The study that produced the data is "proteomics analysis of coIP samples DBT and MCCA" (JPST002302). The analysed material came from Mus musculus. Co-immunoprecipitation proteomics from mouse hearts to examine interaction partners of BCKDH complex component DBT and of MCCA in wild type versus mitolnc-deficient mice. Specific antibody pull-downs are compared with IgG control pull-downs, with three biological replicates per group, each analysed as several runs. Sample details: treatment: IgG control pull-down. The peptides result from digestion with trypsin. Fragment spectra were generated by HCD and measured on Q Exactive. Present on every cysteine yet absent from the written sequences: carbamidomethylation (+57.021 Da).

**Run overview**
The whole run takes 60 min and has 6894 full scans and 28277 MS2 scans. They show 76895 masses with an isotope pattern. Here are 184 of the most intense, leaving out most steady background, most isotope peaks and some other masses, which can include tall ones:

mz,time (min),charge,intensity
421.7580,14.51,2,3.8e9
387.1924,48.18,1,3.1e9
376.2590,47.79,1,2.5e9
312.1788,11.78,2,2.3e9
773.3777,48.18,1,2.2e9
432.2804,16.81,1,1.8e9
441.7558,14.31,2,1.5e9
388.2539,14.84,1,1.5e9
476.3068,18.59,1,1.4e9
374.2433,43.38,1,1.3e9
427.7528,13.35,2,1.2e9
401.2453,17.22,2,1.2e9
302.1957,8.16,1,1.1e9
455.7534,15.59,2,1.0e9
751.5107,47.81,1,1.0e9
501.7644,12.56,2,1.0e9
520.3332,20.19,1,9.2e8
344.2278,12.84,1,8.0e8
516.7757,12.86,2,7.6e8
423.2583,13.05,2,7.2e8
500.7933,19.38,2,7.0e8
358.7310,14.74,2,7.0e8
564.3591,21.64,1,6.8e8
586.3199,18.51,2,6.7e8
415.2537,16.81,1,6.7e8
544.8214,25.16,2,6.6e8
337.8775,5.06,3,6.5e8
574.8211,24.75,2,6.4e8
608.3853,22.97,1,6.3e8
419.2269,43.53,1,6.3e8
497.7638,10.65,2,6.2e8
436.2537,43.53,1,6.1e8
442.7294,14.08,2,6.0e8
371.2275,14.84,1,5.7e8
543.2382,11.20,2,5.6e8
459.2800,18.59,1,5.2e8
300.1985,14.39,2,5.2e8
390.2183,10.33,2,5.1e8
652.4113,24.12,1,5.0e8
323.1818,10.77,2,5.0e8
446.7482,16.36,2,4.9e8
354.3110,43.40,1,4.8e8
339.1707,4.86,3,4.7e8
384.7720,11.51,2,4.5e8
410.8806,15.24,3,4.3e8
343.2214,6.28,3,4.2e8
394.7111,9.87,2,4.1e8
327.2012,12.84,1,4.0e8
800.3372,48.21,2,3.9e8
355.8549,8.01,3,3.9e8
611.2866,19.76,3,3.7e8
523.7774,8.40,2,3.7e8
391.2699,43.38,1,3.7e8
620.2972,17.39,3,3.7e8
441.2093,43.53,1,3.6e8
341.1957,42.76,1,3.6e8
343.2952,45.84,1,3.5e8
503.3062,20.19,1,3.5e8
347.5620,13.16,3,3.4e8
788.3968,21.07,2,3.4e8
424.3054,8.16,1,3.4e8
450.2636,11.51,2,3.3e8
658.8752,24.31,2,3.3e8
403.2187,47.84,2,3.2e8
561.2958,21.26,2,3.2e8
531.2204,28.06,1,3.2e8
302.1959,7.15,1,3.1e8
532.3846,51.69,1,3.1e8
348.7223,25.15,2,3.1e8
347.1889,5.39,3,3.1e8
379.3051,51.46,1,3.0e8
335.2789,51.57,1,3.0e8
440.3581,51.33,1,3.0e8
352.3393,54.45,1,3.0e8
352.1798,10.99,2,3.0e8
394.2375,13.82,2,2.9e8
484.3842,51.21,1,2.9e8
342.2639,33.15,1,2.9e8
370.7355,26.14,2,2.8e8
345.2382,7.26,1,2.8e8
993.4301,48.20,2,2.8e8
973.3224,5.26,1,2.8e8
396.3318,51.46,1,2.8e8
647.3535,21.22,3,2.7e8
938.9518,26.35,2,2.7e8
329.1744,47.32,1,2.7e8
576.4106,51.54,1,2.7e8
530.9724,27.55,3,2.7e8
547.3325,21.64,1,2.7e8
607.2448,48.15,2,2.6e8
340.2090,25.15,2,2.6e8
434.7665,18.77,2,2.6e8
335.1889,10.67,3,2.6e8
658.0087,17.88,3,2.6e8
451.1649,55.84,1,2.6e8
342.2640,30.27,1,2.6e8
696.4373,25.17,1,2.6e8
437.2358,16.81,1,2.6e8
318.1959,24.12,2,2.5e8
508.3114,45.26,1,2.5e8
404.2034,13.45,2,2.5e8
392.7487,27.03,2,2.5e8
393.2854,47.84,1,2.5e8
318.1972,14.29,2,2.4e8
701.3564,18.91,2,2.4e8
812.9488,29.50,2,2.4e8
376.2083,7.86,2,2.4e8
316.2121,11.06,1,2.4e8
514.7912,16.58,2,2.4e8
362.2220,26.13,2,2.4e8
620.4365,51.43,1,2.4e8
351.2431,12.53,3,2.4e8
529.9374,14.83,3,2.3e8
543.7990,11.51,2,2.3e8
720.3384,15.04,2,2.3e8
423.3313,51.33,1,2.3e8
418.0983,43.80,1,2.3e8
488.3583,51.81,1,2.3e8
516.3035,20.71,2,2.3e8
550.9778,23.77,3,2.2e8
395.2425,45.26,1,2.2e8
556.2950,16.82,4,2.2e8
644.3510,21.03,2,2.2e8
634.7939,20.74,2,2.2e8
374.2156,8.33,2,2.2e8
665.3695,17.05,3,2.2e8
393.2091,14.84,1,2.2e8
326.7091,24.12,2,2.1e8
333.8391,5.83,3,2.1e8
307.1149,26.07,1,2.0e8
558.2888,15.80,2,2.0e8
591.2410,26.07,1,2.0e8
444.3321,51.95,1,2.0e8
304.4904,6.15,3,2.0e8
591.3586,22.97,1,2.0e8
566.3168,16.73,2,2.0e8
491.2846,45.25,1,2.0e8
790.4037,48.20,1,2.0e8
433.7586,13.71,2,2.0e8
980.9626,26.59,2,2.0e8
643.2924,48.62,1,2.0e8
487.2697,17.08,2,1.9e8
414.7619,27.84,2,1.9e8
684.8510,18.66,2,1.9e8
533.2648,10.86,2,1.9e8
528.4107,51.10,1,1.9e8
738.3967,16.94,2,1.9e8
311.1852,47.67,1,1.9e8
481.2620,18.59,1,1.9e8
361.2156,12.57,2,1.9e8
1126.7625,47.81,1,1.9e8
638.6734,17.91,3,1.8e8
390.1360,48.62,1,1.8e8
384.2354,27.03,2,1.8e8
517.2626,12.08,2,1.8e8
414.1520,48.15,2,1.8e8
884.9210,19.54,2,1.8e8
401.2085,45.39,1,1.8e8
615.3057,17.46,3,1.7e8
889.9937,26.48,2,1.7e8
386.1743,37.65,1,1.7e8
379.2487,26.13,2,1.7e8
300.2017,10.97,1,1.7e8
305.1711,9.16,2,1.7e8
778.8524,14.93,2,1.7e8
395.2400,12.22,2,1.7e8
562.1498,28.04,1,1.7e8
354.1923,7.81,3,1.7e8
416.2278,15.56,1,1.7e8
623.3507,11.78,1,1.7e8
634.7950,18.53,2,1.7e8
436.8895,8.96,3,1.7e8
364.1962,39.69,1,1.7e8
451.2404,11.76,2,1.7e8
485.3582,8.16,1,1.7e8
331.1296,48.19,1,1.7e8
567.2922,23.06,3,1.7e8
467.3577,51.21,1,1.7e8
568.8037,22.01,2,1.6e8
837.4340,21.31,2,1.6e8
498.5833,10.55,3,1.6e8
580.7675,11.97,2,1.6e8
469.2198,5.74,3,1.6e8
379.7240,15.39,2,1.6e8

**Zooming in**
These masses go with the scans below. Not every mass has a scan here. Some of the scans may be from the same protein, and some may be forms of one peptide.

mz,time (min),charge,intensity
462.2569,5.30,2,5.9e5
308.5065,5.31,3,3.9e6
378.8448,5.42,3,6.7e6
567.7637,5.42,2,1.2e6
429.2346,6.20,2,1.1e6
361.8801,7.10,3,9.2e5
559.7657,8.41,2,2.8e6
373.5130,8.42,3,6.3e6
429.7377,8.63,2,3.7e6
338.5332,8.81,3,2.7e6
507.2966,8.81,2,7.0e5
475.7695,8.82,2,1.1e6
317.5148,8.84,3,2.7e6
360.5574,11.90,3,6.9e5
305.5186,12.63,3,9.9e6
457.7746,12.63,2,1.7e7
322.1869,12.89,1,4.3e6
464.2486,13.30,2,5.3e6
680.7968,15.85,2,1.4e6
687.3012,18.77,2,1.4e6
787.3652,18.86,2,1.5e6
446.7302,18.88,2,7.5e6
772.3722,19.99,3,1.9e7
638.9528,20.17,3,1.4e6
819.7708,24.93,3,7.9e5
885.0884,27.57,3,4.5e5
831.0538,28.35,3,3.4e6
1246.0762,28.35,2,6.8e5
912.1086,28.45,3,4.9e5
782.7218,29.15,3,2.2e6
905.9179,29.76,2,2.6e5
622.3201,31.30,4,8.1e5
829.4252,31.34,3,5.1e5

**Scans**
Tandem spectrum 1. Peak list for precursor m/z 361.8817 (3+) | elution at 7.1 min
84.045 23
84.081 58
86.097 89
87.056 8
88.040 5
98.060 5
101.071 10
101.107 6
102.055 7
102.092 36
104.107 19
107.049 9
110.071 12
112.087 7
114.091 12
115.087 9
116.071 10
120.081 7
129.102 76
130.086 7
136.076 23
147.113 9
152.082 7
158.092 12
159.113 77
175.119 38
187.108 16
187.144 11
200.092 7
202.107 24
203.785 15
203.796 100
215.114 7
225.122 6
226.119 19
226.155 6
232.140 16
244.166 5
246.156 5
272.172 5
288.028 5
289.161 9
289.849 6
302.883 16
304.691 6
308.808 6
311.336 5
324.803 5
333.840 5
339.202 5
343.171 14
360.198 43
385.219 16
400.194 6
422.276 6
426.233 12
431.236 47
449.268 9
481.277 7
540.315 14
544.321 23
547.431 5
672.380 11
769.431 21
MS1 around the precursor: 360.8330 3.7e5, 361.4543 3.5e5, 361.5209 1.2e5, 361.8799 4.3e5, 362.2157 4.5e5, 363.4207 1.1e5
Peptide call: SVKPQLAQGR [99%]
From: Protein LSM14 homolog A (Lsm14a, Q8K2F8)
Assignments:
* 84.05 = Q-17 immonium
* 84.08 = K-17 immonium
* 86.10 = L/I immonium
* 101.07 = Q immonium
* 101.11 = K immonium
* 112.09 = R-17 immonium
* 158.09 = y1-17
* 159.11 = a2
* 175.12 = y1
* 187.11 = b2
* 215.11 = y2-17
* 226.12 = internal PQ
* 226.16 = internal KP
* 232.14 = y2
* 339.20 = internal PQL
* 343.17 = y3-17
* 360.20 = y3
* 385.22 = y7(2+)
* 431.24 = y4
* 449.27 = y8(2+)
* 540.32 = b5
* 544.32 = y5
* 672.38 = y6
* 769.43 = y7

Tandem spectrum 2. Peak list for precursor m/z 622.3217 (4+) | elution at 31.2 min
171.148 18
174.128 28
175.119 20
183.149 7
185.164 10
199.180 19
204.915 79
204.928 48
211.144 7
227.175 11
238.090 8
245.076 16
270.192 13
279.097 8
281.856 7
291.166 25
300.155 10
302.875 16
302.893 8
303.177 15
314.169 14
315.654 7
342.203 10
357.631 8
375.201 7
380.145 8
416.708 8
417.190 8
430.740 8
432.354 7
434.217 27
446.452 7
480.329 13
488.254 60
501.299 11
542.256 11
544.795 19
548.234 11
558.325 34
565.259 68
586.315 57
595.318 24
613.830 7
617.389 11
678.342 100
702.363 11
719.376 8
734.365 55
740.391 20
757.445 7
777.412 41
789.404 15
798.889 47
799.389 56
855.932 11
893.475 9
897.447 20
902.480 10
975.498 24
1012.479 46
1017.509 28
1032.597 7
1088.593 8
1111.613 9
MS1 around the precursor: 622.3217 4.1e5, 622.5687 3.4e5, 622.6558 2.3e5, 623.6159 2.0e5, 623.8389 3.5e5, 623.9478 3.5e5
Peptide call: RIPIHNEDITYDELVLMMQR [99%]
From: TFG protein (Tfg, Q9Z1A1)
Assignments:
* 175.12 = y1
* 183.15 = internal IP-28
* 211.14 = internal IP
* 245.08 = internal ED
* 270.19 = b2
* 279.10 = internal YD
* 303.18 = y2
* 342.20 = internal ELV
* 380.15 = internal TYD
* 417.19 = y3-17
* 430.74 = b7(2+)
* 434.22 = y3
* 480.33 = b4
* 488.25 = b8(2+)
* 544.80 = b9(2+)
* 548.23 = y4-17
* 565.26 = y4
* 586.32 = b10-18(2+)
* 595.32 = b10(2+)
* 617.39 = b5
* 678.34 = y5
* 734.37 = b12(2+)
* 777.41 = y6
* 798.89 = b13(2+)
* 799.39 = b13(2+)+i
* 975.50 = b8
* 1088.59 = b9

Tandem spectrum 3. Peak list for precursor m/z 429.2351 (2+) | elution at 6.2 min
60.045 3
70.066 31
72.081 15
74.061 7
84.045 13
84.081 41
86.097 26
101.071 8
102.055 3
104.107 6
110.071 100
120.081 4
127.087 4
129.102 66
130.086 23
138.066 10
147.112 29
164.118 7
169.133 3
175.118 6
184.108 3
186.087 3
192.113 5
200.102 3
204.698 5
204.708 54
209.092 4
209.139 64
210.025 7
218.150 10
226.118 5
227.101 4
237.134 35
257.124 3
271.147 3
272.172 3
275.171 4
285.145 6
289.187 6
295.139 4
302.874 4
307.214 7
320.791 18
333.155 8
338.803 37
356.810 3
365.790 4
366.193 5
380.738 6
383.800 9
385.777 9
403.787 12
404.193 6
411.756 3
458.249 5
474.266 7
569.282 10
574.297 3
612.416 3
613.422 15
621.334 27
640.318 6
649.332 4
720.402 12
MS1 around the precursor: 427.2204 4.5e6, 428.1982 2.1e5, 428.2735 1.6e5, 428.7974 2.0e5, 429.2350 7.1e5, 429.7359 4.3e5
Peptide call: HVFGQAAK [99%]
From: Isoform B of Coronin-6 (Coro6, Q920M5-2) (or a close relative)
Assignments:
* 72.08 = V immonium
* 84.05 = Q-17 immonium
* 84.08 = K-17 immonium
* 101.07 = Q immonium
* 110.07 = H immonium
* 120.08 = F immonium
* 129.10 = y1-18
* 130.09 = y1-17
* 147.11 = y1
* 186.09 = internal GQ
* 200.10 = internal QA
* 209.14 = a2
* 218.15 = y2
* 237.13 = b2
* 257.12 = internal GQA
* 285.15 = b5(2+)
* 289.19 = y3
* 333.16 = internal FGQ
* 366.19 = b3-18
* 404.19 = internal FGQA
* 474.27 = y5
* 569.28 = b5
* 621.33 = y6
* 640.32 = b6
* 720.40 = y7

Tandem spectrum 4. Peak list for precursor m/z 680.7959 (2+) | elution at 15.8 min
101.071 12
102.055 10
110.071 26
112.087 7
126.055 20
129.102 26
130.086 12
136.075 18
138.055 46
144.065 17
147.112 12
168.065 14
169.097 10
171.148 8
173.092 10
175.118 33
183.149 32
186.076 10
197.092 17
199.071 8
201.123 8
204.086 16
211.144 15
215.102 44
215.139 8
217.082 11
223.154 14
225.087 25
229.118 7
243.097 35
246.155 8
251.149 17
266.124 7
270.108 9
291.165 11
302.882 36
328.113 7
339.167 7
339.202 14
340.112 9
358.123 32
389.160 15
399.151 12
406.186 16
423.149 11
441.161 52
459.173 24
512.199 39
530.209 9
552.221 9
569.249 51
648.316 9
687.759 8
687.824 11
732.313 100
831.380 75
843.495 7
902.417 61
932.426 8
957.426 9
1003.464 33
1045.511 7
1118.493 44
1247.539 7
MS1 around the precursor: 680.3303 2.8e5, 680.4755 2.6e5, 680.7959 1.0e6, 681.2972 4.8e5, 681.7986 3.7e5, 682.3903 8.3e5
Peptide call: (+26.02)-SEDTAVYYCAR [85%]
From: Immunoglobulin heavy variable V1-18 (Ighv1-18, A0A0A6YXN4)
Assignments:
* 102.06 = E immonium
* 112.09 = R-17 immonium
* 136.08 = Y immonium
* 173.09 = internal TA
* 175.12 = y1
* 199.07 = internal DT-18
* 215.10 = a2
* 217.08 = internal DT
* 225.09 = b2-18
* 243.10 = b2
* 246.16 = y2
* 340.11 = b3-18
* 358.12 = b3
* 389.16 = y3-17
* 406.19 = y3
* 441.16 = b4-18
* 459.17 = b4
* 512.20 = b5-18
* 530.21 = b5
* 552.22 = y4-17
* 569.25 = y4
* 732.31 = y5
* 831.38 = y6
* 902.42 = y7
* 1003.46 = y8
* 1118.49 = y9
* 1247.54 = y10

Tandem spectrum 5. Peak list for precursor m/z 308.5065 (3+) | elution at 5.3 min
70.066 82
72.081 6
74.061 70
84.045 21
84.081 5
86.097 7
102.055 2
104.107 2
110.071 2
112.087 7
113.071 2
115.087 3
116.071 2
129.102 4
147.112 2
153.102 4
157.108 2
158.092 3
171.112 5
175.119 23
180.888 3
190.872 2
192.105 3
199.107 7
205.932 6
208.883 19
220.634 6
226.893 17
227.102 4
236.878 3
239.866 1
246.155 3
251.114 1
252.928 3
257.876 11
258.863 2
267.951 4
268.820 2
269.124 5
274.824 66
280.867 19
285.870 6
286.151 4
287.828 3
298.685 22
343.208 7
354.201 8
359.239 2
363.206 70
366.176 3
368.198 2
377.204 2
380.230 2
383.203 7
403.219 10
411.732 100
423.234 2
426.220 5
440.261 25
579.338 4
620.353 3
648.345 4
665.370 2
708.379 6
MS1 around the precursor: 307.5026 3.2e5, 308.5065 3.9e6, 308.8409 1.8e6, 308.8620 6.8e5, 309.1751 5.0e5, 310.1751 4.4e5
Peptide call: TPERPPAR [99%]
From: Tripartite motif-containing protein 72 (Trim72, Q1XH17)
Assignments:
* 70.07 = P immonium
* 74.06 = a1
* 84.05 = E-18 immonium
* 102.06 = E immonium
* 112.09 = R-17 immonium
* 157.11 = y1-18
* 158.09 = y1-17
* 171.11 = a2
* 175.12 = y1
* 199.11 = b2
* 220.63 = y4(2+)
* 227.10 = internal PE
* 246.16 = y2
* 274.82 = y7(3+)
* 286.15 = internal ER
* 298.69 = y5(2+)
* 343.21 = y3
* 354.20 = y6-18(2+)
* 363.21 = y6(2+)
* 383.20 = internal PER
* 403.22 = y7-17(2+)
* 411.73 = y7(2+)
* 423.23 = y4-17
* 440.26 = y4
* 579.34 = y5-17
* 648.35 = internal PERPPA
* 708.38 = y6-17

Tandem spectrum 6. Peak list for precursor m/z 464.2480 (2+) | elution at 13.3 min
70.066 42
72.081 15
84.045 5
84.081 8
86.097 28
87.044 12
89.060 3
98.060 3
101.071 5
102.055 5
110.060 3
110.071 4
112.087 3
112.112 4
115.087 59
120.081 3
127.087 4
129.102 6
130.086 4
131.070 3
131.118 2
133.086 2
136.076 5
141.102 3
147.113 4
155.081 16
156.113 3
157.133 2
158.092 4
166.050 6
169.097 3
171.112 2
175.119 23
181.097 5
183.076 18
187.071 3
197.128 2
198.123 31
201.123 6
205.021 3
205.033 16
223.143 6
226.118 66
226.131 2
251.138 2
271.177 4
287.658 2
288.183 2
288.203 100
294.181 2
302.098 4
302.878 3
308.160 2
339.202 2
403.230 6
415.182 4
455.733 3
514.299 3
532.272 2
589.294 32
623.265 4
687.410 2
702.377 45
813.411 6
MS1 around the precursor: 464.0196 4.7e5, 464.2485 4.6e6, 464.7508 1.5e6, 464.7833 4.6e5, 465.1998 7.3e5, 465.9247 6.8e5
Peptide call: (+26.02)-AQLGEDIR [90%]
From: TFG protein (Tfg, Q9Z1A1)
Assignments:
* 70.07 = a1
* 84.05 = E-18 immonium
* 86.10 = L/I immonium
* 98.06 = b1
* 101.07 = Q immonium
* 102.06 = E immonium
* 112.09 = R-17 immonium
* 158.09 = y1-17
* 171.11 = internal LG
* 175.12 = y1
* 187.07 = internal GE
* 198.12 = a2
* 226.12 = b2
* 271.18 = y2-17
* 288.20 = y2
* 302.10 = internal GED
* 339.20 = b3
* 403.23 = y3
* 415.18 = internal LGED
* 455.73 = precursor-17(2+)
* 532.27 = y4
* 589.29 = y5
* 623.27 = b6-17
* 702.38 = y6
* 813.41 = y7-17

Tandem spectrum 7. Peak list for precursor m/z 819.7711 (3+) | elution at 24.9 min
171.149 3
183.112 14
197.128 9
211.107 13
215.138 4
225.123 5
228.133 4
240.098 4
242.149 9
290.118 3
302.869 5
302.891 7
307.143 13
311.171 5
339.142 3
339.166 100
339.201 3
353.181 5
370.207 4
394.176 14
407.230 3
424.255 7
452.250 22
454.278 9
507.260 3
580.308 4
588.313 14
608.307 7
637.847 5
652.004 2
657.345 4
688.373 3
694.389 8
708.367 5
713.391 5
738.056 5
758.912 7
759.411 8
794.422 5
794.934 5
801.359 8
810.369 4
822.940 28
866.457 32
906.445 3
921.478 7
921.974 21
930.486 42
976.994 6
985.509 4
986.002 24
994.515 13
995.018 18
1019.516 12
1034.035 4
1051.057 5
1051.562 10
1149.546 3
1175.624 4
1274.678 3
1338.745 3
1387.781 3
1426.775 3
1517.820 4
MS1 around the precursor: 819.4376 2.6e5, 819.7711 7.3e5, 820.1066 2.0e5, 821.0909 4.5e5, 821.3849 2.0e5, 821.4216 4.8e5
Peptide call: QVQLQQSGAELVRPGASVTLSCK isolated at M+1 [98%]
From: Immunoglobulin heavy variable 1-15 (Ighv1-15, A0A0A6YXA5)
Assignments:
* 197.13 = internal TL-18
* 211.11 = b2-17
* 215.14 = internal TL
* 228.13 = b2
* 242.15 = internal QL
* 290.12 = y2-17
* 307.14 = y2
* 339.17 = b3-17
* 370.21 = internal QLQ
* 394.18 = y3
* 452.25 = b4-17
* 507.26 = y4
* 580.31 = b5-17
* 588.31 = y11(2+)
* 608.31 = y5
* 637.85 = y12(2+)
* 694.39 = y13(2+)
* 708.37 = b6-17
* 758.91 = y14(2+)
* 759.41 = b14-17(2+)
* 822.94 = y16(2+)
* 866.46 = y17(2+)
* 921.48 = y18-18(2+)
* 921.97 = y18-17(2+)
* 930.49 = y18(2+)
* 985.51 = y19-18(2+)
* 986.00 = y19-17(2+)
* 994.52 = y19(2+)
* 995.02 = y19(2+)+i
* 1019.52 = y10
* 1051.06 = y20(2+)
* 1051.56 = y20(2+)+i
* 1175.62 = y11
* 1274.68 = y12
* 1387.78 = y13
* 1517.82 = b14-17

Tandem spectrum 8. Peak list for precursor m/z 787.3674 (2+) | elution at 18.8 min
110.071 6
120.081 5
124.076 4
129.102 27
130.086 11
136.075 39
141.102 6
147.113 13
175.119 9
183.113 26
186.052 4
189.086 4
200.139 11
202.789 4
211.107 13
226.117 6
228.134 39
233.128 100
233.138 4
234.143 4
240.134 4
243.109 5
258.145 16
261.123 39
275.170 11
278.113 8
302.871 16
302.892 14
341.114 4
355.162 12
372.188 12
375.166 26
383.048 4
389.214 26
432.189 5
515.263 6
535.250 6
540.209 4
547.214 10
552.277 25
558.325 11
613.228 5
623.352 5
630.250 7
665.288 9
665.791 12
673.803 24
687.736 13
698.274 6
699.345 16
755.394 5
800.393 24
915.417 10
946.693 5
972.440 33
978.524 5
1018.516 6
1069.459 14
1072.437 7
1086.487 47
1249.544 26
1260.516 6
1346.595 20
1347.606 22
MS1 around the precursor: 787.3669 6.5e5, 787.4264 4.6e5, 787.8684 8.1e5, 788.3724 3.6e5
Peptide call: INPYNGDTFYNQK [99%]
From: Immunoglobulin heavy variable 1-37 (Ighv1-37, A0A0A6YW32)
Assignments:
* 120.08 = F immonium
* 129.10 = y1-18
* 130.09 = y1-17
* 136.08 = Y immonium
* 147.11 = y1
* 200.14 = a2
* 211.11 = b2-17
* 228.13 = b2
* 233.13 = internal PY-28
* 243.11 = internal NQ
* 258.15 = y2-17
* 261.12 = internal PY
* 275.17 = y2
* 278.11 = internal YN
* 372.19 = y3-17
* 375.17 = internal NPY
* 389.21 = y3
* 432.19 = internal PYNG
* 535.25 = y4-17
* 547.21 = internal PYNGD
* 552.28 = y4
* 665.29 = y11-17(2+)
* 665.79 = y11-17(2+)+i
* 673.80 = y11(2+)
* 699.35 = y5
* 800.39 = y6
* 915.42 = y7
* 972.44 = y8
* 1069.46 = y9-17
* 1086.49 = y9
* 1249.54 = y10
* 1346.60 = y11
* 1347.61 = y11+i

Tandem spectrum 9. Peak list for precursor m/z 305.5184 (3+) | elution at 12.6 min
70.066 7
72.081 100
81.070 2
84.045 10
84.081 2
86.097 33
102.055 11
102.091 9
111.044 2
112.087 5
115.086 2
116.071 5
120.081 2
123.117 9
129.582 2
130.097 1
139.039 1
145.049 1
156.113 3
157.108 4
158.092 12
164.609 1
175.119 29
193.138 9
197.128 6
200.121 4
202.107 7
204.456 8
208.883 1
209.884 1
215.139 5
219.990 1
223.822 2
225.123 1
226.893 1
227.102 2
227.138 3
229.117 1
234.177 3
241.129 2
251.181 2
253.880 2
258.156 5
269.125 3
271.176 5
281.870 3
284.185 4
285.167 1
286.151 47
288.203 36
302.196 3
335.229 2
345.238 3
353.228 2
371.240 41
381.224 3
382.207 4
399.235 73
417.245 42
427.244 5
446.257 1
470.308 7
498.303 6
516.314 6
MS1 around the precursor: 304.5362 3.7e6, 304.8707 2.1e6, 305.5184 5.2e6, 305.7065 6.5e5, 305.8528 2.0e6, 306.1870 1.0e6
Peptide call: RELVELR [99%]
From: TFG protein (Tfg, Q9Z1A1)
Assignments:
* 72.08 = V immonium
* 84.05 = E-18 immonium
* 86.10 = L/I immonium
* 102.06 = E immonium
* 112.09 = R-17 immonium
* 157.11 = y1-18
* 158.09 = y1-17
* 175.12 = y1
* 200.12 = b3(2+)
* 229.12 = internal VE
* 258.16 = a2
* 269.13 = b2-17
* 271.18 = y2-17
* 286.15 = b2
* 288.20 = y2
* 371.24 = a3
* 381.22 = b3-18
* 382.21 = b3-17
* 399.24 = b3
* 417.25 = y3
* 470.31 = a4
* 498.30 = b4
* 516.31 = y4

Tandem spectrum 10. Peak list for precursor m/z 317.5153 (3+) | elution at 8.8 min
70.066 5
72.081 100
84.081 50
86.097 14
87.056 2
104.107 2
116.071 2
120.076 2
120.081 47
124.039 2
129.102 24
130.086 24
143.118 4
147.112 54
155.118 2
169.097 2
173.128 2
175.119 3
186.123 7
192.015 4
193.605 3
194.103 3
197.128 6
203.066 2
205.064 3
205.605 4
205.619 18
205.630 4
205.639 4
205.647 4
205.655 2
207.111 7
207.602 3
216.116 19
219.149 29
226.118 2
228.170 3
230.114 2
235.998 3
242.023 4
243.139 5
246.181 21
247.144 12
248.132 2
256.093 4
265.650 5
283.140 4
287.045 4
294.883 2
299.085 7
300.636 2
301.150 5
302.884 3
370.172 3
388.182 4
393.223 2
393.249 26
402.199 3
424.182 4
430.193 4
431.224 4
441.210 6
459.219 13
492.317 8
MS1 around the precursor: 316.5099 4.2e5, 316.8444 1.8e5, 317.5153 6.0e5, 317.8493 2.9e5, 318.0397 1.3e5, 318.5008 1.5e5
Peptide call: GKDSAVFVK [99%]
From: Lipoprotein lipase (Lpl, P11152)
Assignments:
* 72.08 = V immonium
* 84.08 = K-17 immonium
* 120.08 = F immonium
* 129.10 = y1-18
* 130.09 = y1-17
* 147.11 = y1
* 169.10 = b2-17
* 186.12 = b2
* 197.13 = y3(2+)
* 203.07 = internal DS
* 219.15 = internal VF-28
* 228.17 = y2-18
* 230.11 = b5(2+)
* 246.18 = y2
* 247.14 = internal VF
* 283.14 = b3-18
* 301.15 = b3
* 370.17 = b4-18
* 388.18 = b4
* 393.25 = y3
* 402.20 = internal KDSA
* 431.22 = a5
* 441.21 = b5-18
* 459.22 = b5
* 492.32 = y4

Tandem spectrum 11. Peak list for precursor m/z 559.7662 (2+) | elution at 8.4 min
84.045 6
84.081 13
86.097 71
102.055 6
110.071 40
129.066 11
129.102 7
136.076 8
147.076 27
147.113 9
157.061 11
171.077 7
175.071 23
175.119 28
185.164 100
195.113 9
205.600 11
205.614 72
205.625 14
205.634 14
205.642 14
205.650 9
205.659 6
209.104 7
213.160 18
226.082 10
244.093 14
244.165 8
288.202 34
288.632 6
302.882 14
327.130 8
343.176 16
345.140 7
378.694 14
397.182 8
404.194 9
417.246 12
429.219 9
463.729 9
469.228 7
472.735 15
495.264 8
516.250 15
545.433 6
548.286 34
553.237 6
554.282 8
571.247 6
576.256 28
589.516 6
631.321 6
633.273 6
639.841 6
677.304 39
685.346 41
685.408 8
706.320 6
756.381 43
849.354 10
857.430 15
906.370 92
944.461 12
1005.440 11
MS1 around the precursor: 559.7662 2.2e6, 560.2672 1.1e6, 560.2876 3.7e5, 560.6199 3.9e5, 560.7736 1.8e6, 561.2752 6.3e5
Peptide call: SSSTAHMELR [99%]
From: Immunoglobulin heavy variable V1-20 (Ighv1-20, A0A0A6YX66)
Assignments:
* 84.05 = E-18 immonium
* 86.10 = L/I immonium
* 102.06 = E immonium
* 110.07 = H immonium
* 147.08 = a2
* 157.06 = b2-18
* 175.07 = b2
* 175.12 = y1
* 209.10 = internal AH
* 244.09 = b3-18
* 288.20 = y2
* 343.18 = y5(2+)
* 345.14 = b4-18
* 378.69 = y6(2+)
* 397.18 = internal STAH
* 417.25 = y3
* 429.22 = y7(2+)
* 463.73 = y8-18(2+)
* 472.74 = y8(2+)
* 516.25 = y9(2+)
* 548.29 = y4
* 553.24 = b6-18
* 571.25 = b6
* 685.35 = y5
* 756.38 = y6
* 857.43 = y7
* 944.46 = y8

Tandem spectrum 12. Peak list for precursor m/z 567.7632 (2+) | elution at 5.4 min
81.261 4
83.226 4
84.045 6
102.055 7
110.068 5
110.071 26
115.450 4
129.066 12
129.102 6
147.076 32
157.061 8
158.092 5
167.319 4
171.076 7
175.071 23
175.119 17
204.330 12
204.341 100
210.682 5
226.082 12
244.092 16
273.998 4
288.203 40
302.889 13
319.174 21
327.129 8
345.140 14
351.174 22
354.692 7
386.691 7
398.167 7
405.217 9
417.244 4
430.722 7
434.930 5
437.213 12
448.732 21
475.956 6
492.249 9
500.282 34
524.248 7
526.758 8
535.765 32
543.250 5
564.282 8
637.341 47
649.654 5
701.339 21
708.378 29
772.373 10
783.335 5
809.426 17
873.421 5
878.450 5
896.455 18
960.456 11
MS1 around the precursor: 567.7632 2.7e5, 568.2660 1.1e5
Relative to scan 11, this peptide measures about 15.99 Da heavier. Recurring here: scan 11's b2, y1, y2 and y3. Moved by the same mass, divided by the ion's charge: that scan's y4 to 564.28, y5 to 701.34, y5(2+) to 351.17, y6 to 772.37, y6(2+) to 386.69.
Peptide call: SSSTAHM(+15.99)ELR [99%]
From: Immunoglobulin heavy variable V1-20 (Ighv1-20, A0A0A6YX66)
Assignments:
* 84.05 = E-18 immonium
* 102.06 = E immonium
* 110.07 = H immonium
* 147.08 = a2
* 157.06 = b2-18
* 158.09 = y1-17
* 175.07 = b2
* 175.12 = y1
* 244.09 = b3-18
* 288.20 = y2
* 319.17 = y5-64(2+)
* 345.14 = b4-18
* 351.17 = y5(2+)
* 354.69 = y6-64(2+)
* 386.69 = y6(2+)
* 405.22 = y7-64(2+)
* 417.24 = y3
* 437.21 = y7(2+)
* 492.25 = y9-64(2+)
* 500.28 = y4-64
* 524.25 = y9(2+)
* 535.77 = precursor-64(2+)
* 564.28 = y4
* 637.34 = y5-64
* 701.34 = y5
* 708.38 = y6-64
* 772.37 = y6
* 809.43 = y7-64
* 873.42 = y7
* 896.46 = y8-64
* 960.46 = y8

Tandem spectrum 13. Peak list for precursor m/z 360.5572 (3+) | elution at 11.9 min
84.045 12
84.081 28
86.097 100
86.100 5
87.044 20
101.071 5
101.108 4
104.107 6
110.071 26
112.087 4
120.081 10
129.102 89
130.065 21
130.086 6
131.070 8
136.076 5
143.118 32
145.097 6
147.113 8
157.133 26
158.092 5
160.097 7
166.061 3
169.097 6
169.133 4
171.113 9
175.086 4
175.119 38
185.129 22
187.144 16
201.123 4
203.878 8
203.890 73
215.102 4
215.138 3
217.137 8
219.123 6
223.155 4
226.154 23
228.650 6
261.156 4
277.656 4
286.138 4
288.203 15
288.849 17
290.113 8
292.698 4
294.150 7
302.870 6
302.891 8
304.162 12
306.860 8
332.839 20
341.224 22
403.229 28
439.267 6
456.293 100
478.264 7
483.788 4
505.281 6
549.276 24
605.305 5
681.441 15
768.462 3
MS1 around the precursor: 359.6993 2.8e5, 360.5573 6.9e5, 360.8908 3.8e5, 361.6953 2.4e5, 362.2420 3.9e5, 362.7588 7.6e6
Peptide call: LAVDPKPAIR [99%]
From: Nondiscriminating glutamyl-tRNA synthetase EARS2, mitochondrial (Ears2, Q9CXJ1)
Assignments:
* 84.08 = K-17 immonium
* 86.10 = L/I immonium
* 101.11 = K immonium
* 112.09 = R-17 immonium
* 157.13 = a2
* 158.09 = y1-17
* 175.12 = y1
* 185.13 = b2
* 228.65 = y4(2+)
* 286.14 = internal AVD
* 288.20 = y2
* 292.70 = y5(2+)
* 341.22 = y6(2+)
* 439.27 = y4-17
* 456.29 = y4
* 478.26 = b5-18
* 483.79 = y9(2+)
* 681.44 = y6

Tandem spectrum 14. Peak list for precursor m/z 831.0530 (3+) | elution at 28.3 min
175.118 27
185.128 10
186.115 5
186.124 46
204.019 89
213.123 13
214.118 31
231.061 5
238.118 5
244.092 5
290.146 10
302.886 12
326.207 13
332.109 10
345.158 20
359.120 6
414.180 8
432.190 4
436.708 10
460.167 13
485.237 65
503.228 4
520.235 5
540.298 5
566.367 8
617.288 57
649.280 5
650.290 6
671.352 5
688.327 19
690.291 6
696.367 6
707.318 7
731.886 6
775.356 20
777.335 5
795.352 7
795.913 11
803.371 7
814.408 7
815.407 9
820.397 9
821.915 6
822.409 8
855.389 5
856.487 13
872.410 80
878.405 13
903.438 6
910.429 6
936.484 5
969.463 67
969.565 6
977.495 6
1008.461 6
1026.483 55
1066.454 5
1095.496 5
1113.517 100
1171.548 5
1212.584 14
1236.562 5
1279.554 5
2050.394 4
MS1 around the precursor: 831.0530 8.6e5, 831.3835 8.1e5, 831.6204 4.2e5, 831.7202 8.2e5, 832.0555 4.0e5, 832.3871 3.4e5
Peptide call: NVMSAFGLTDDQVSGPPSAPTEDR [99%]
From: TFG protein (Tfg, Q9Z1A1)
Assignments:
* 175.12 = y1
* 186.12 = a2
* 214.12 = b2
* 231.06 = internal DD
* 244.09 = internal DQ
* 290.15 = y2
* 332.11 = internal TDD
* 345.16 = b3
* 359.12 = internal DDQ
* 414.18 = b4-18
* 432.19 = b4
* 436.71 = y8(2+)
* 460.17 = internal TDDQ
* 485.24 = y9(2+)
* 503.23 = b5
* 520.24 = y4
* 617.29 = y5
* 650.29 = b6
* 688.33 = y6
* 690.29 = b7-17
* 707.32 = b7
* 775.36 = y7
* 777.34 = y15-17(2+)
* 803.37 = b8-17
* 820.40 = b8
* 855.39 = y8-17
* 872.41 = y8
* 903.44 = b9-18
* 969.46 = y9
* 1026.48 = y10
* 1095.50 = y11-18
* 1113.52 = y11
* 1212.58 = y12
* 1279.55 = b12

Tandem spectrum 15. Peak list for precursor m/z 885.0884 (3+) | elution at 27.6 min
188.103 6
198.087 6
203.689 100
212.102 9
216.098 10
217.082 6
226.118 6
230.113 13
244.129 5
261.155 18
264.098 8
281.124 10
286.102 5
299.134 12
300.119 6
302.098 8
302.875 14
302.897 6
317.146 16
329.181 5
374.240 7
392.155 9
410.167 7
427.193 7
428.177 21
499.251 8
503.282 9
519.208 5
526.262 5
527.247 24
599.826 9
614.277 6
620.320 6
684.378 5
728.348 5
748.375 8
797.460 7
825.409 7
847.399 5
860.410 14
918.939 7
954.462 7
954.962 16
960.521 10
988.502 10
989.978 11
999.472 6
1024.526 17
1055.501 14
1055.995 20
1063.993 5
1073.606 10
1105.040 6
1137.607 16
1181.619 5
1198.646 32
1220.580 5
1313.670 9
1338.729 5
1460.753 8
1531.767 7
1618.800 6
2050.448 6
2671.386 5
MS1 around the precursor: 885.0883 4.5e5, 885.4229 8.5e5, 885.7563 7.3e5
Peptide call: QSTQVMAASMSAFDPLKNQDEINK [99%]
From: TFG protein (Tfg, Q9Z1A1)
Assignments:
* 188.10 = a2
* 198.09 = b2-18
* 212.10 = internal TQ-18
* 216.10 = b2
* 230.11 = internal TQ
* 244.13 = y2-17
* 261.16 = y2
* 299.13 = b3-18
* 300.12 = b3-17
* 317.15 = b3
* 329.18 = internal TQV
* 374.24 = y3
* 427.19 = b4-18
* 428.18 = b4-17
* 503.28 = y4
* 526.26 = b5-18
* 527.25 = b5-17
* 599.83 = y10(2+)
* 728.35 = b7-18
* 860.41 = y7
* 918.94 = y16(2+)
* 954.46 = b18(2+)
* 988.50 = y8
* 989.98 = y18(2+)
* 1055.50 = y19(2+)
* 1056.00 = y19(2+)+i
* 1105.04 = y20(2+)
* 1181.62 = y10-17
* 1198.65 = y10
* 1313.67 = y11
* 1460.75 = y12
* 1531.77 = y13
* 1618.80 = y14
Probably mixed in: DTSQSILYLQM(+15.99)NALR (2+, m/z 884.95): b2 217.08, y5 620.32, y6 748.38, y8 1024.53, y9 1137.61

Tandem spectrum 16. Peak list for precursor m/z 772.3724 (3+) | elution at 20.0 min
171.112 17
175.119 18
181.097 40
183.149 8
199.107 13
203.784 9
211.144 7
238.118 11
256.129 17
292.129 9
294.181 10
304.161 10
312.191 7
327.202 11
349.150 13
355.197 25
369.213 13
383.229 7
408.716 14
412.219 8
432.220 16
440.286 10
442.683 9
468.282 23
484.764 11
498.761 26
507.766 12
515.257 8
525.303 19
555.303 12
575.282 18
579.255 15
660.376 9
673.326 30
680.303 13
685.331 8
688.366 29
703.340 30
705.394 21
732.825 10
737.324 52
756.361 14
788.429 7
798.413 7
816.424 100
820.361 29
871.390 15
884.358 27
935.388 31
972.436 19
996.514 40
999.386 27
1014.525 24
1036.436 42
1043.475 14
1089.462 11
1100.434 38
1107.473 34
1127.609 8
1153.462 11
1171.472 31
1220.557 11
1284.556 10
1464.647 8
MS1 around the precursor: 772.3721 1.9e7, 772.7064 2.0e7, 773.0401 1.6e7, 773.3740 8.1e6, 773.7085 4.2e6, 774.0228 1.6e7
Peptide call: YNYKNVNM(+15.99)WNKNIPEASGR isolated at M+1 [25%]; or TPKMPDKSPEPVDTTSETQAR [5%]
Different peptides fit this precursor.
From: Trinucleotide repeat-containing gene 6A protein (Tnrc6a, Q3UHK8), if the peptide is right
Assignments (best match):
* 175.12 = y1
* 1043.48 = b8

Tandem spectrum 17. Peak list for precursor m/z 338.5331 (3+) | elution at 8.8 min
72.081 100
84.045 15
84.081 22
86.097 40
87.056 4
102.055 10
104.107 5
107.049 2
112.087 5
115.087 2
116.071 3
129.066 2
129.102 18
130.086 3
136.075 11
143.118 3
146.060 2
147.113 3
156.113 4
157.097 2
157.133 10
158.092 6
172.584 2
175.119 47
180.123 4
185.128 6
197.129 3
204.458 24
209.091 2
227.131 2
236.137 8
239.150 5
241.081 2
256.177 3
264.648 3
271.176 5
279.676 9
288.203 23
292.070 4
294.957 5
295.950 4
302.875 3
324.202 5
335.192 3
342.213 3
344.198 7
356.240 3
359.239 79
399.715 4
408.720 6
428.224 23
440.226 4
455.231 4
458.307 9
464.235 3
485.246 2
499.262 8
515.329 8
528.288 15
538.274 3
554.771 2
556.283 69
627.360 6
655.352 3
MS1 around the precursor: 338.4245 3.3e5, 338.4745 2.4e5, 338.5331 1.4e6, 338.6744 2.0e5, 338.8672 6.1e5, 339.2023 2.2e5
Peptide call: VRGDAGVALR [99%]
From: Tripartite motif-containing protein 72 (Trim72, Q1XH17)
Assignments:
* 72.08 = V immonium
* 86.10 = L/I immonium
* 112.09 = R-17 immonium
* 129.07 = internal AG
* 129.10 = internal GV-28
* 157.10 = internal GV
* 157.13 = internal AL-28
* 158.09 = y1-17
* 175.12 = y1
* 180.12 = y3(2+)
* 185.13 = internal AL
* 239.15 = b2-17
* 256.18 = b2
* 271.18 = y2-17
* 288.20 = y2
* 342.21 = y3-17
* 359.24 = y3
* 428.22 = b4
* 458.31 = y4
* 499.26 = b5
* 515.33 = y5
* 528.29 = a6
* 538.27 = b6-18
* 556.28 = b6
* 627.36 = a7
* 655.35 = b7

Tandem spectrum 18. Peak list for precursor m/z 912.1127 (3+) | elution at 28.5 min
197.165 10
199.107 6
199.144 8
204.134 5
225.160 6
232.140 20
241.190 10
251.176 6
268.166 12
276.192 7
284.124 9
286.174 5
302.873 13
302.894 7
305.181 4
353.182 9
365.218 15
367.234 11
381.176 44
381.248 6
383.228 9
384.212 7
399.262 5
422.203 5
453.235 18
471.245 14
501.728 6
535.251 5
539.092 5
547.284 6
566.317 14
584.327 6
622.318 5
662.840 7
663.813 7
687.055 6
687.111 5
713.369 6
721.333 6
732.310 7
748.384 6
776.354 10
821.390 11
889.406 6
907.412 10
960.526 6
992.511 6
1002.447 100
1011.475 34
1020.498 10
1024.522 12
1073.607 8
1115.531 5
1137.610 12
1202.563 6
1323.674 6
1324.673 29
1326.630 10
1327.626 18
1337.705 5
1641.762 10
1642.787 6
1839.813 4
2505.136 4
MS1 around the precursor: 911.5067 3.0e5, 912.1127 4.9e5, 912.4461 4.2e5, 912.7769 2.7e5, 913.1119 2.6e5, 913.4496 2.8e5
Peptide call: (+42.01)-LLDSLEPPGEPGPSTSIPENDTVDGR [40%]
From: TFG protein (Tfg, Q9Z1A1), if the peptide is right
Assignments:
* 232.14 = y2
* 241.19 = a2
* 251.18 = b2-18
* 284.12 = internal PGE
* 381.18 = internal EPPG
* 384.21 = b3
* 453.24 = b4-18
* 471.25 = b4
* 501.73 = y9(2+)
* 535.25 = internal PPGEPG
* 547.28 = y5
* 566.32 = b5-18
* 584.33 = b5
* 713.37 = b6
* 776.35 = y7
* 821.39 = y16(2+)
* 1002.45 = y9
* 1011.48 = y20(2+)
* 1115.53 = y10
* 1202.56 = y11
* 1641.76 = y16

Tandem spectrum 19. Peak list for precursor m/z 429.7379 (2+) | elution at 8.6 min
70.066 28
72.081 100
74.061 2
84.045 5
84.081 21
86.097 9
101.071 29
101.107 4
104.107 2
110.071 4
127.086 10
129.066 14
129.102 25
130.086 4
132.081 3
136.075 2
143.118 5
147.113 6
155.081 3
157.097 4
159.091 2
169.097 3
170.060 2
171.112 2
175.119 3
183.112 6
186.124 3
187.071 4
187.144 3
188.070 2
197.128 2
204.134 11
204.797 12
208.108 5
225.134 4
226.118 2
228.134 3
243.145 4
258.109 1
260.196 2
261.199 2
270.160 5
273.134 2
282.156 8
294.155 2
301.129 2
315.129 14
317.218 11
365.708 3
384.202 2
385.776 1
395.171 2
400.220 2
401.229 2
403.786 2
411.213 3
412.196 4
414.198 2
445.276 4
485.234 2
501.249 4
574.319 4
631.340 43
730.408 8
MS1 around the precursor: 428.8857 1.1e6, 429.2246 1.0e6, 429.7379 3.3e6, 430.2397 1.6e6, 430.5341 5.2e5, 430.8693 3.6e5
Peptide call: GAVGEQLGK [99%]
From: Tripartite motif-containing protein 72 (Trim72, Q1XH17)
Assignments:
* 72.08 = V immonium
* 84.05 = E-18 immonium
* 84.08 = K-17 immonium
* 86.10 = L/I immonium
* 101.07 = a2
* 101.11 = K immonium
* 129.07 = b2
* 129.10 = y1-18
* 130.09 = y1-17
* 143.12 = internal AV-28
* 147.11 = y1
* 157.10 = internal VG
* 171.11 = internal AV
* 186.12 = y2-18
* 187.07 = internal GE
* 204.13 = y2
* 228.13 = b3
* 258.11 = internal EQ
* 315.13 = internal GEQ
* 317.22 = y3
* 365.71 = y7(2+)
* 401.23 = y8(2+)
* 414.20 = b5
* 445.28 = y4
* 574.32 = y5
* 631.34 = y6
* 730.41 = y7

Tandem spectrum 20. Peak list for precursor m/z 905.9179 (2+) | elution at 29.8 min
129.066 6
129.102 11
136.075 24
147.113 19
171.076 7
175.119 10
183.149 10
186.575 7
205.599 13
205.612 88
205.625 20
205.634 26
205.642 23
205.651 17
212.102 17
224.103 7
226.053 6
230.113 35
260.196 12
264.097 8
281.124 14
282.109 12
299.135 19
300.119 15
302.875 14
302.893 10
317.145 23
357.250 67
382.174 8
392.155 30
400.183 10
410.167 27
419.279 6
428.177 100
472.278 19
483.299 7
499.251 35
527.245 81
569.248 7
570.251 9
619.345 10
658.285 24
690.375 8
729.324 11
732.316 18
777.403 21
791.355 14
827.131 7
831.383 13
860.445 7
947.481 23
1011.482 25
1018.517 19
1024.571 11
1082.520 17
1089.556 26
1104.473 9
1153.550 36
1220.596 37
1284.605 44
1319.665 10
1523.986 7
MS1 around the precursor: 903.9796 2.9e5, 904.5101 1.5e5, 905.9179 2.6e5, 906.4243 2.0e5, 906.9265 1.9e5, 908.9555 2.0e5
Peptide call: (-17.03)-QSTQVMAASM(+15.99)SAFDPLK [99%]
From: TFG protein (Tfg, Q9Z1A1)
Assignments:
* 129.10 = y1-18
* 147.11 = y1
* 171.08 = a2
* 212.10 = internal TQ-18
* 230.11 = internal TQ
* 260.20 = y2
* 282.11 = b3-18
* 299.14 = internal STQ-18
* 300.12 = b3
* 317.15 = internal STQ
* 357.25 = y3
* 400.18 = a4
* 410.17 = b4-18
* 428.18 = b4
* 472.28 = y4
* 499.25 = a5
* 527.25 = b5
* 619.35 = y5
* 658.29 = b6
* 690.38 = y6
* 729.32 = b7
* 860.45 = y8-64
* 947.48 = y9-64
* 1011.48 = y9
* 1018.52 = y10-64
* 1082.52 = y10
* 1089.56 = y11-64
* 1153.55 = y11
* 1220.60 = y12-64
* 1284.61 = y12
* 1319.67 = y13-64

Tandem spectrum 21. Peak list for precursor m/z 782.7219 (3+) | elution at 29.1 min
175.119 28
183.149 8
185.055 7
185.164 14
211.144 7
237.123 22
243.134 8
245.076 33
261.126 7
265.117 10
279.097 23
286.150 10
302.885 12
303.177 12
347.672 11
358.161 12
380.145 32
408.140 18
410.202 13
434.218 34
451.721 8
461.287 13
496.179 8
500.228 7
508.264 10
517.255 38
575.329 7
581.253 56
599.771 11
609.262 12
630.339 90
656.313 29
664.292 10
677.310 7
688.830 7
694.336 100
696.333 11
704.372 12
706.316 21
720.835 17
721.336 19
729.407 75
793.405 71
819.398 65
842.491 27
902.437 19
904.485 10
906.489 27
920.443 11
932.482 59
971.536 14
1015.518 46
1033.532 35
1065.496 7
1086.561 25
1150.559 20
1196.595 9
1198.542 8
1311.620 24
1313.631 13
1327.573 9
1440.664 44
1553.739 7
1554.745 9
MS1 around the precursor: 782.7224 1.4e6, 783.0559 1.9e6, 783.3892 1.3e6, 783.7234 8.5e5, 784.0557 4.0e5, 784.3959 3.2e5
Compared with scan 2, the neutral mass is about 140.11 Da lighter. Shared peaks include scan 2's y1, y2 and y3.
Peptide call: IPIHNEDITYDELVLM(+15.99)MQR [95%]; or IPIHNEDITYDELVLMM(+15.99)QR [5%]
Same sequence; the site is what is uncertain.
From: TFG protein (Tfg, Q9Z1A1)
Assignments (best match):
* 175.12 = y1
* 183.15 = a2
* 211.14 = b2
* 237.12 = internal TY-28
* 243.13 = internal EL
* 245.08 = internal ED
* 261.13 = internal LM(+15.99)
* 265.12 = internal TY
* 279.10 = internal YD
* 286.15 = y2-17
* 303.18 = y2
* 347.67 = y5(2+)
* 358.16 = internal EDI
* 380.15 = internal TYD
* 408.14 = internal YDE
* 410.20 = b7(2+)
* 434.22 = y3
* 461.29 = b4
* 496.18 = internal HNED
* 508.26 = b9-18(2+)
* 517.26 = y4-64
* 575.33 = b5
* 581.25 = y4
* 630.34 = y5-64
* 656.31 = b11(2+)
* 677.31 = y5-17
* 694.34 = y5
* 704.37 = b6
* 706.32 = internal PIHNED
* 720.84 = b12(2+)
* 721.34 = b12(2+)+i
* 729.41 = y6-64
* 793.41 = y6
* 819.40 = b7
* 842.49 = y7-64
* 904.49 = a8
* 906.49 = y7
* 932.48 = b8
* 971.54 = y8-64
* 1015.52 = b9-18
* 1033.53 = b9
* 1086.56 = y9-64
* 1150.56 = y9
* 1196.60 = b10
* 1311.62 = b11
* 1313.63 = y10
* 1440.66 = b12
* 1553.74 = b13
* 1554.75 = b13+i

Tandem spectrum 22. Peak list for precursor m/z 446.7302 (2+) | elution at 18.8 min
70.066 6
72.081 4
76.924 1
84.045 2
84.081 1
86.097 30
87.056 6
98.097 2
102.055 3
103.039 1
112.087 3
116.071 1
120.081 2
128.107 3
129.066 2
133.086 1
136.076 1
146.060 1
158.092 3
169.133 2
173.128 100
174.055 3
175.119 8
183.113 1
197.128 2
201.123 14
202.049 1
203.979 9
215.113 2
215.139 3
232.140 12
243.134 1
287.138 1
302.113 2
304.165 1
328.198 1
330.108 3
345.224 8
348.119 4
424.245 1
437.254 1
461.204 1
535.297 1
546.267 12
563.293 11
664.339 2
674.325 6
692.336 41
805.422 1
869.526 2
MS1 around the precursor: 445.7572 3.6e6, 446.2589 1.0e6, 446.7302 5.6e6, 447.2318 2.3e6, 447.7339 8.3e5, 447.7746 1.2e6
Peptide call: SLEW(+31.99)IGR [90%]
From: Immunoglobulin heavy variable 1-37 (Ighv1-37, A0A0A6YW32)
Assignments:
* 84.05 = E-18 immonium
* 86.10 = L/I immonium
* 102.06 = E immonium
* 112.09 = R-17 immonium
* 158.09 = y1-17
* 173.13 = a2
* 175.12 = y1
* 183.11 = b2-18
* 201.12 = b2
* 215.11 = y2-17
* 215.14 = internal LE-28
* 232.14 = y2
* 243.13 = internal LE
* 328.20 = y3-17
* 330.11 = internal EW(+31.99)-18
* 345.22 = y3
* 348.12 = internal EW(+31.99)
* 461.20 = internal LEW(+31.99)
* 546.27 = y4-17
* 563.29 = y4
* 674.33 = y5-18
* 692.34 = y5
* 805.42 = y6

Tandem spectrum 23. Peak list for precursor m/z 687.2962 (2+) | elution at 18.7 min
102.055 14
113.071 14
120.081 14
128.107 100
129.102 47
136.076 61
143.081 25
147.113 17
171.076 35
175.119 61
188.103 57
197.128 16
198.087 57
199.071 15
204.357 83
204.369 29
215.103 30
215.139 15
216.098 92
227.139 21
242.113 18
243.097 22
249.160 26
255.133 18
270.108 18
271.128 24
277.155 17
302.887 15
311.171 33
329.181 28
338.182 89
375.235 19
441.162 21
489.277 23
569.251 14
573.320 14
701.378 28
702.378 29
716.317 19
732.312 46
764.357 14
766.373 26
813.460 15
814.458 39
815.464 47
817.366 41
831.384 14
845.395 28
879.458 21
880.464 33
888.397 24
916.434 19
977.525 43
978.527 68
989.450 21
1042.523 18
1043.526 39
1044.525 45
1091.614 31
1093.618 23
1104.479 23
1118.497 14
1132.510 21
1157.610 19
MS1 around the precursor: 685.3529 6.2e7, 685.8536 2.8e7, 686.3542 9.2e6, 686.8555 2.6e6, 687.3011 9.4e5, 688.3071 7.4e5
Peptide call: (+26.02)-NEDTATYFCAR [70%]
From: Igh protein (Igh, Q99LA6), if the peptide is right
Assignments:
* 102.06 = E immonium
* 113.07 = a1
* 120.08 = F immonium
* 136.08 = Y immonium
* 175.12 = y1
* 242.11 = a2
* 270.11 = b2
* 716.32 = y5
* 817.37 = y6
* 888.40 = y7
* 989.45 = y8
* 1104.48 = y9

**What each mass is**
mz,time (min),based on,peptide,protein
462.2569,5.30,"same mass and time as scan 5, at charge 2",TPERPPAR,Trim72
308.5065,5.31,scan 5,TPERPPAR,Trim72
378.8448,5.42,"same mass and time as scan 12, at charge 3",SSSTAHM(+15.99)ELR,Ighv1-20
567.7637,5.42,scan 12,SSSTAHM(+15.99)ELR,Ighv1-20
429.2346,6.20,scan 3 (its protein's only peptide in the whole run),HVFGQAAK,Coro6 (or a close relative) (rests on one peptide)
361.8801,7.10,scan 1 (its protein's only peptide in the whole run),SVKPQLAQGR,Lsm14a (rests on one peptide)
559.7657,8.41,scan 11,SSSTAHMELR,Ighv1-20
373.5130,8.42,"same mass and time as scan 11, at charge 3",SSSTAHMELR,Ighv1-20
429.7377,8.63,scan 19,GAVGEQLGK,Trim72
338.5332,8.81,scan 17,VRGDAGVALR,Trim72
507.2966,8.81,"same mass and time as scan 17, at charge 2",VRGDAGVALR,Trim72
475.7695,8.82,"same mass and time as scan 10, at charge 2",GKDSAVFVK,Lpl
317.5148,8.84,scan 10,GKDSAVFVK,Lpl
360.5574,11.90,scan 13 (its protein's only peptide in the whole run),LAVDPKPAIR,Ears2 (rests on one peptide)
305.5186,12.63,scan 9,RELVELR,Tfg
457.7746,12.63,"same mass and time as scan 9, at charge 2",RELVELR,Tfg
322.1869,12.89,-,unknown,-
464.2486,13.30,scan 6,(+26.02)-AQLGEDIR,Tfg
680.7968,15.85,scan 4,(+26.02)-SEDTAVYYCAR,Ighv1-18
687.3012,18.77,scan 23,(+26.02)-NEDTATYFCAR (uncertain),"Igh, if the peptide is right"
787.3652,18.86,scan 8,INPYNGDTFYNQK,Ighv1-37
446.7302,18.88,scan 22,SLEW(+31.99)IGR,Ighv1-37
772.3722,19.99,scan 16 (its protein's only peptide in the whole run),YNYKNVNM(+15.99)WNKNIPEASGR isolated at M+1 (only a guess),"Tnrc6a, if the peptide is right (rests on one peptide)"
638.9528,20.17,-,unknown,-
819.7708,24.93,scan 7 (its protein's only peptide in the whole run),QVQLQQSGAELVRPGASVTLSCK isolated at M+1,Ighv1-15 (rests on one peptide)
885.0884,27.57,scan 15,QSTQVMAASMSAFDPLKNQDEINK,Tfg
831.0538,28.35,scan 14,NVMSAFGLTDDQVSGPPSAPTEDR,Tfg
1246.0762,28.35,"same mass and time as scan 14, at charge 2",NVMSAFGLTDDQVSGPPSAPTEDR,Tfg
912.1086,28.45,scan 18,(+42.01)-LLDSLEPPGEPGPSTSIPENDTVDGR (only a guess),"Tfg, if the peptide is right"
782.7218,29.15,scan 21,IPIHNEDITYDELVLM(+15.99)MQR (site uncertain),Tfg
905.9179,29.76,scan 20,(-17.03)-QSTQVMAASM(+15.99)SAFDPLK,Tfg
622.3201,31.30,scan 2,RIPIHNEDITYDELVLMMQR,Tfg
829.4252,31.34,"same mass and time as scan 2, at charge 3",RIPIHNEDITYDELVLMMQR,Tfg

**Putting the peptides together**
- Scans 2, 6, 9, 14, 15, 20 and 21: 7 peptides of TFG protein (Tfg, Q9Z1A1). These scans cover residues 15-42, 107-113 and 157-204 of its 397 residues. Scan 18 may belong here too.
- Scans 5, 17 and 19: 3 peptides of Tripartite motif-containing protein 72 (Trim72, Q1XH17). These scans cover residues 170-178, 197-206 and 405-412 of its 477 residues.
- Scans 8 and 22: 2 peptides of Immunoglobulin heavy variable 1-37 (Ighv1-37, A0A0A6YW32). These scans cover residues 63-82 of its 117 residues.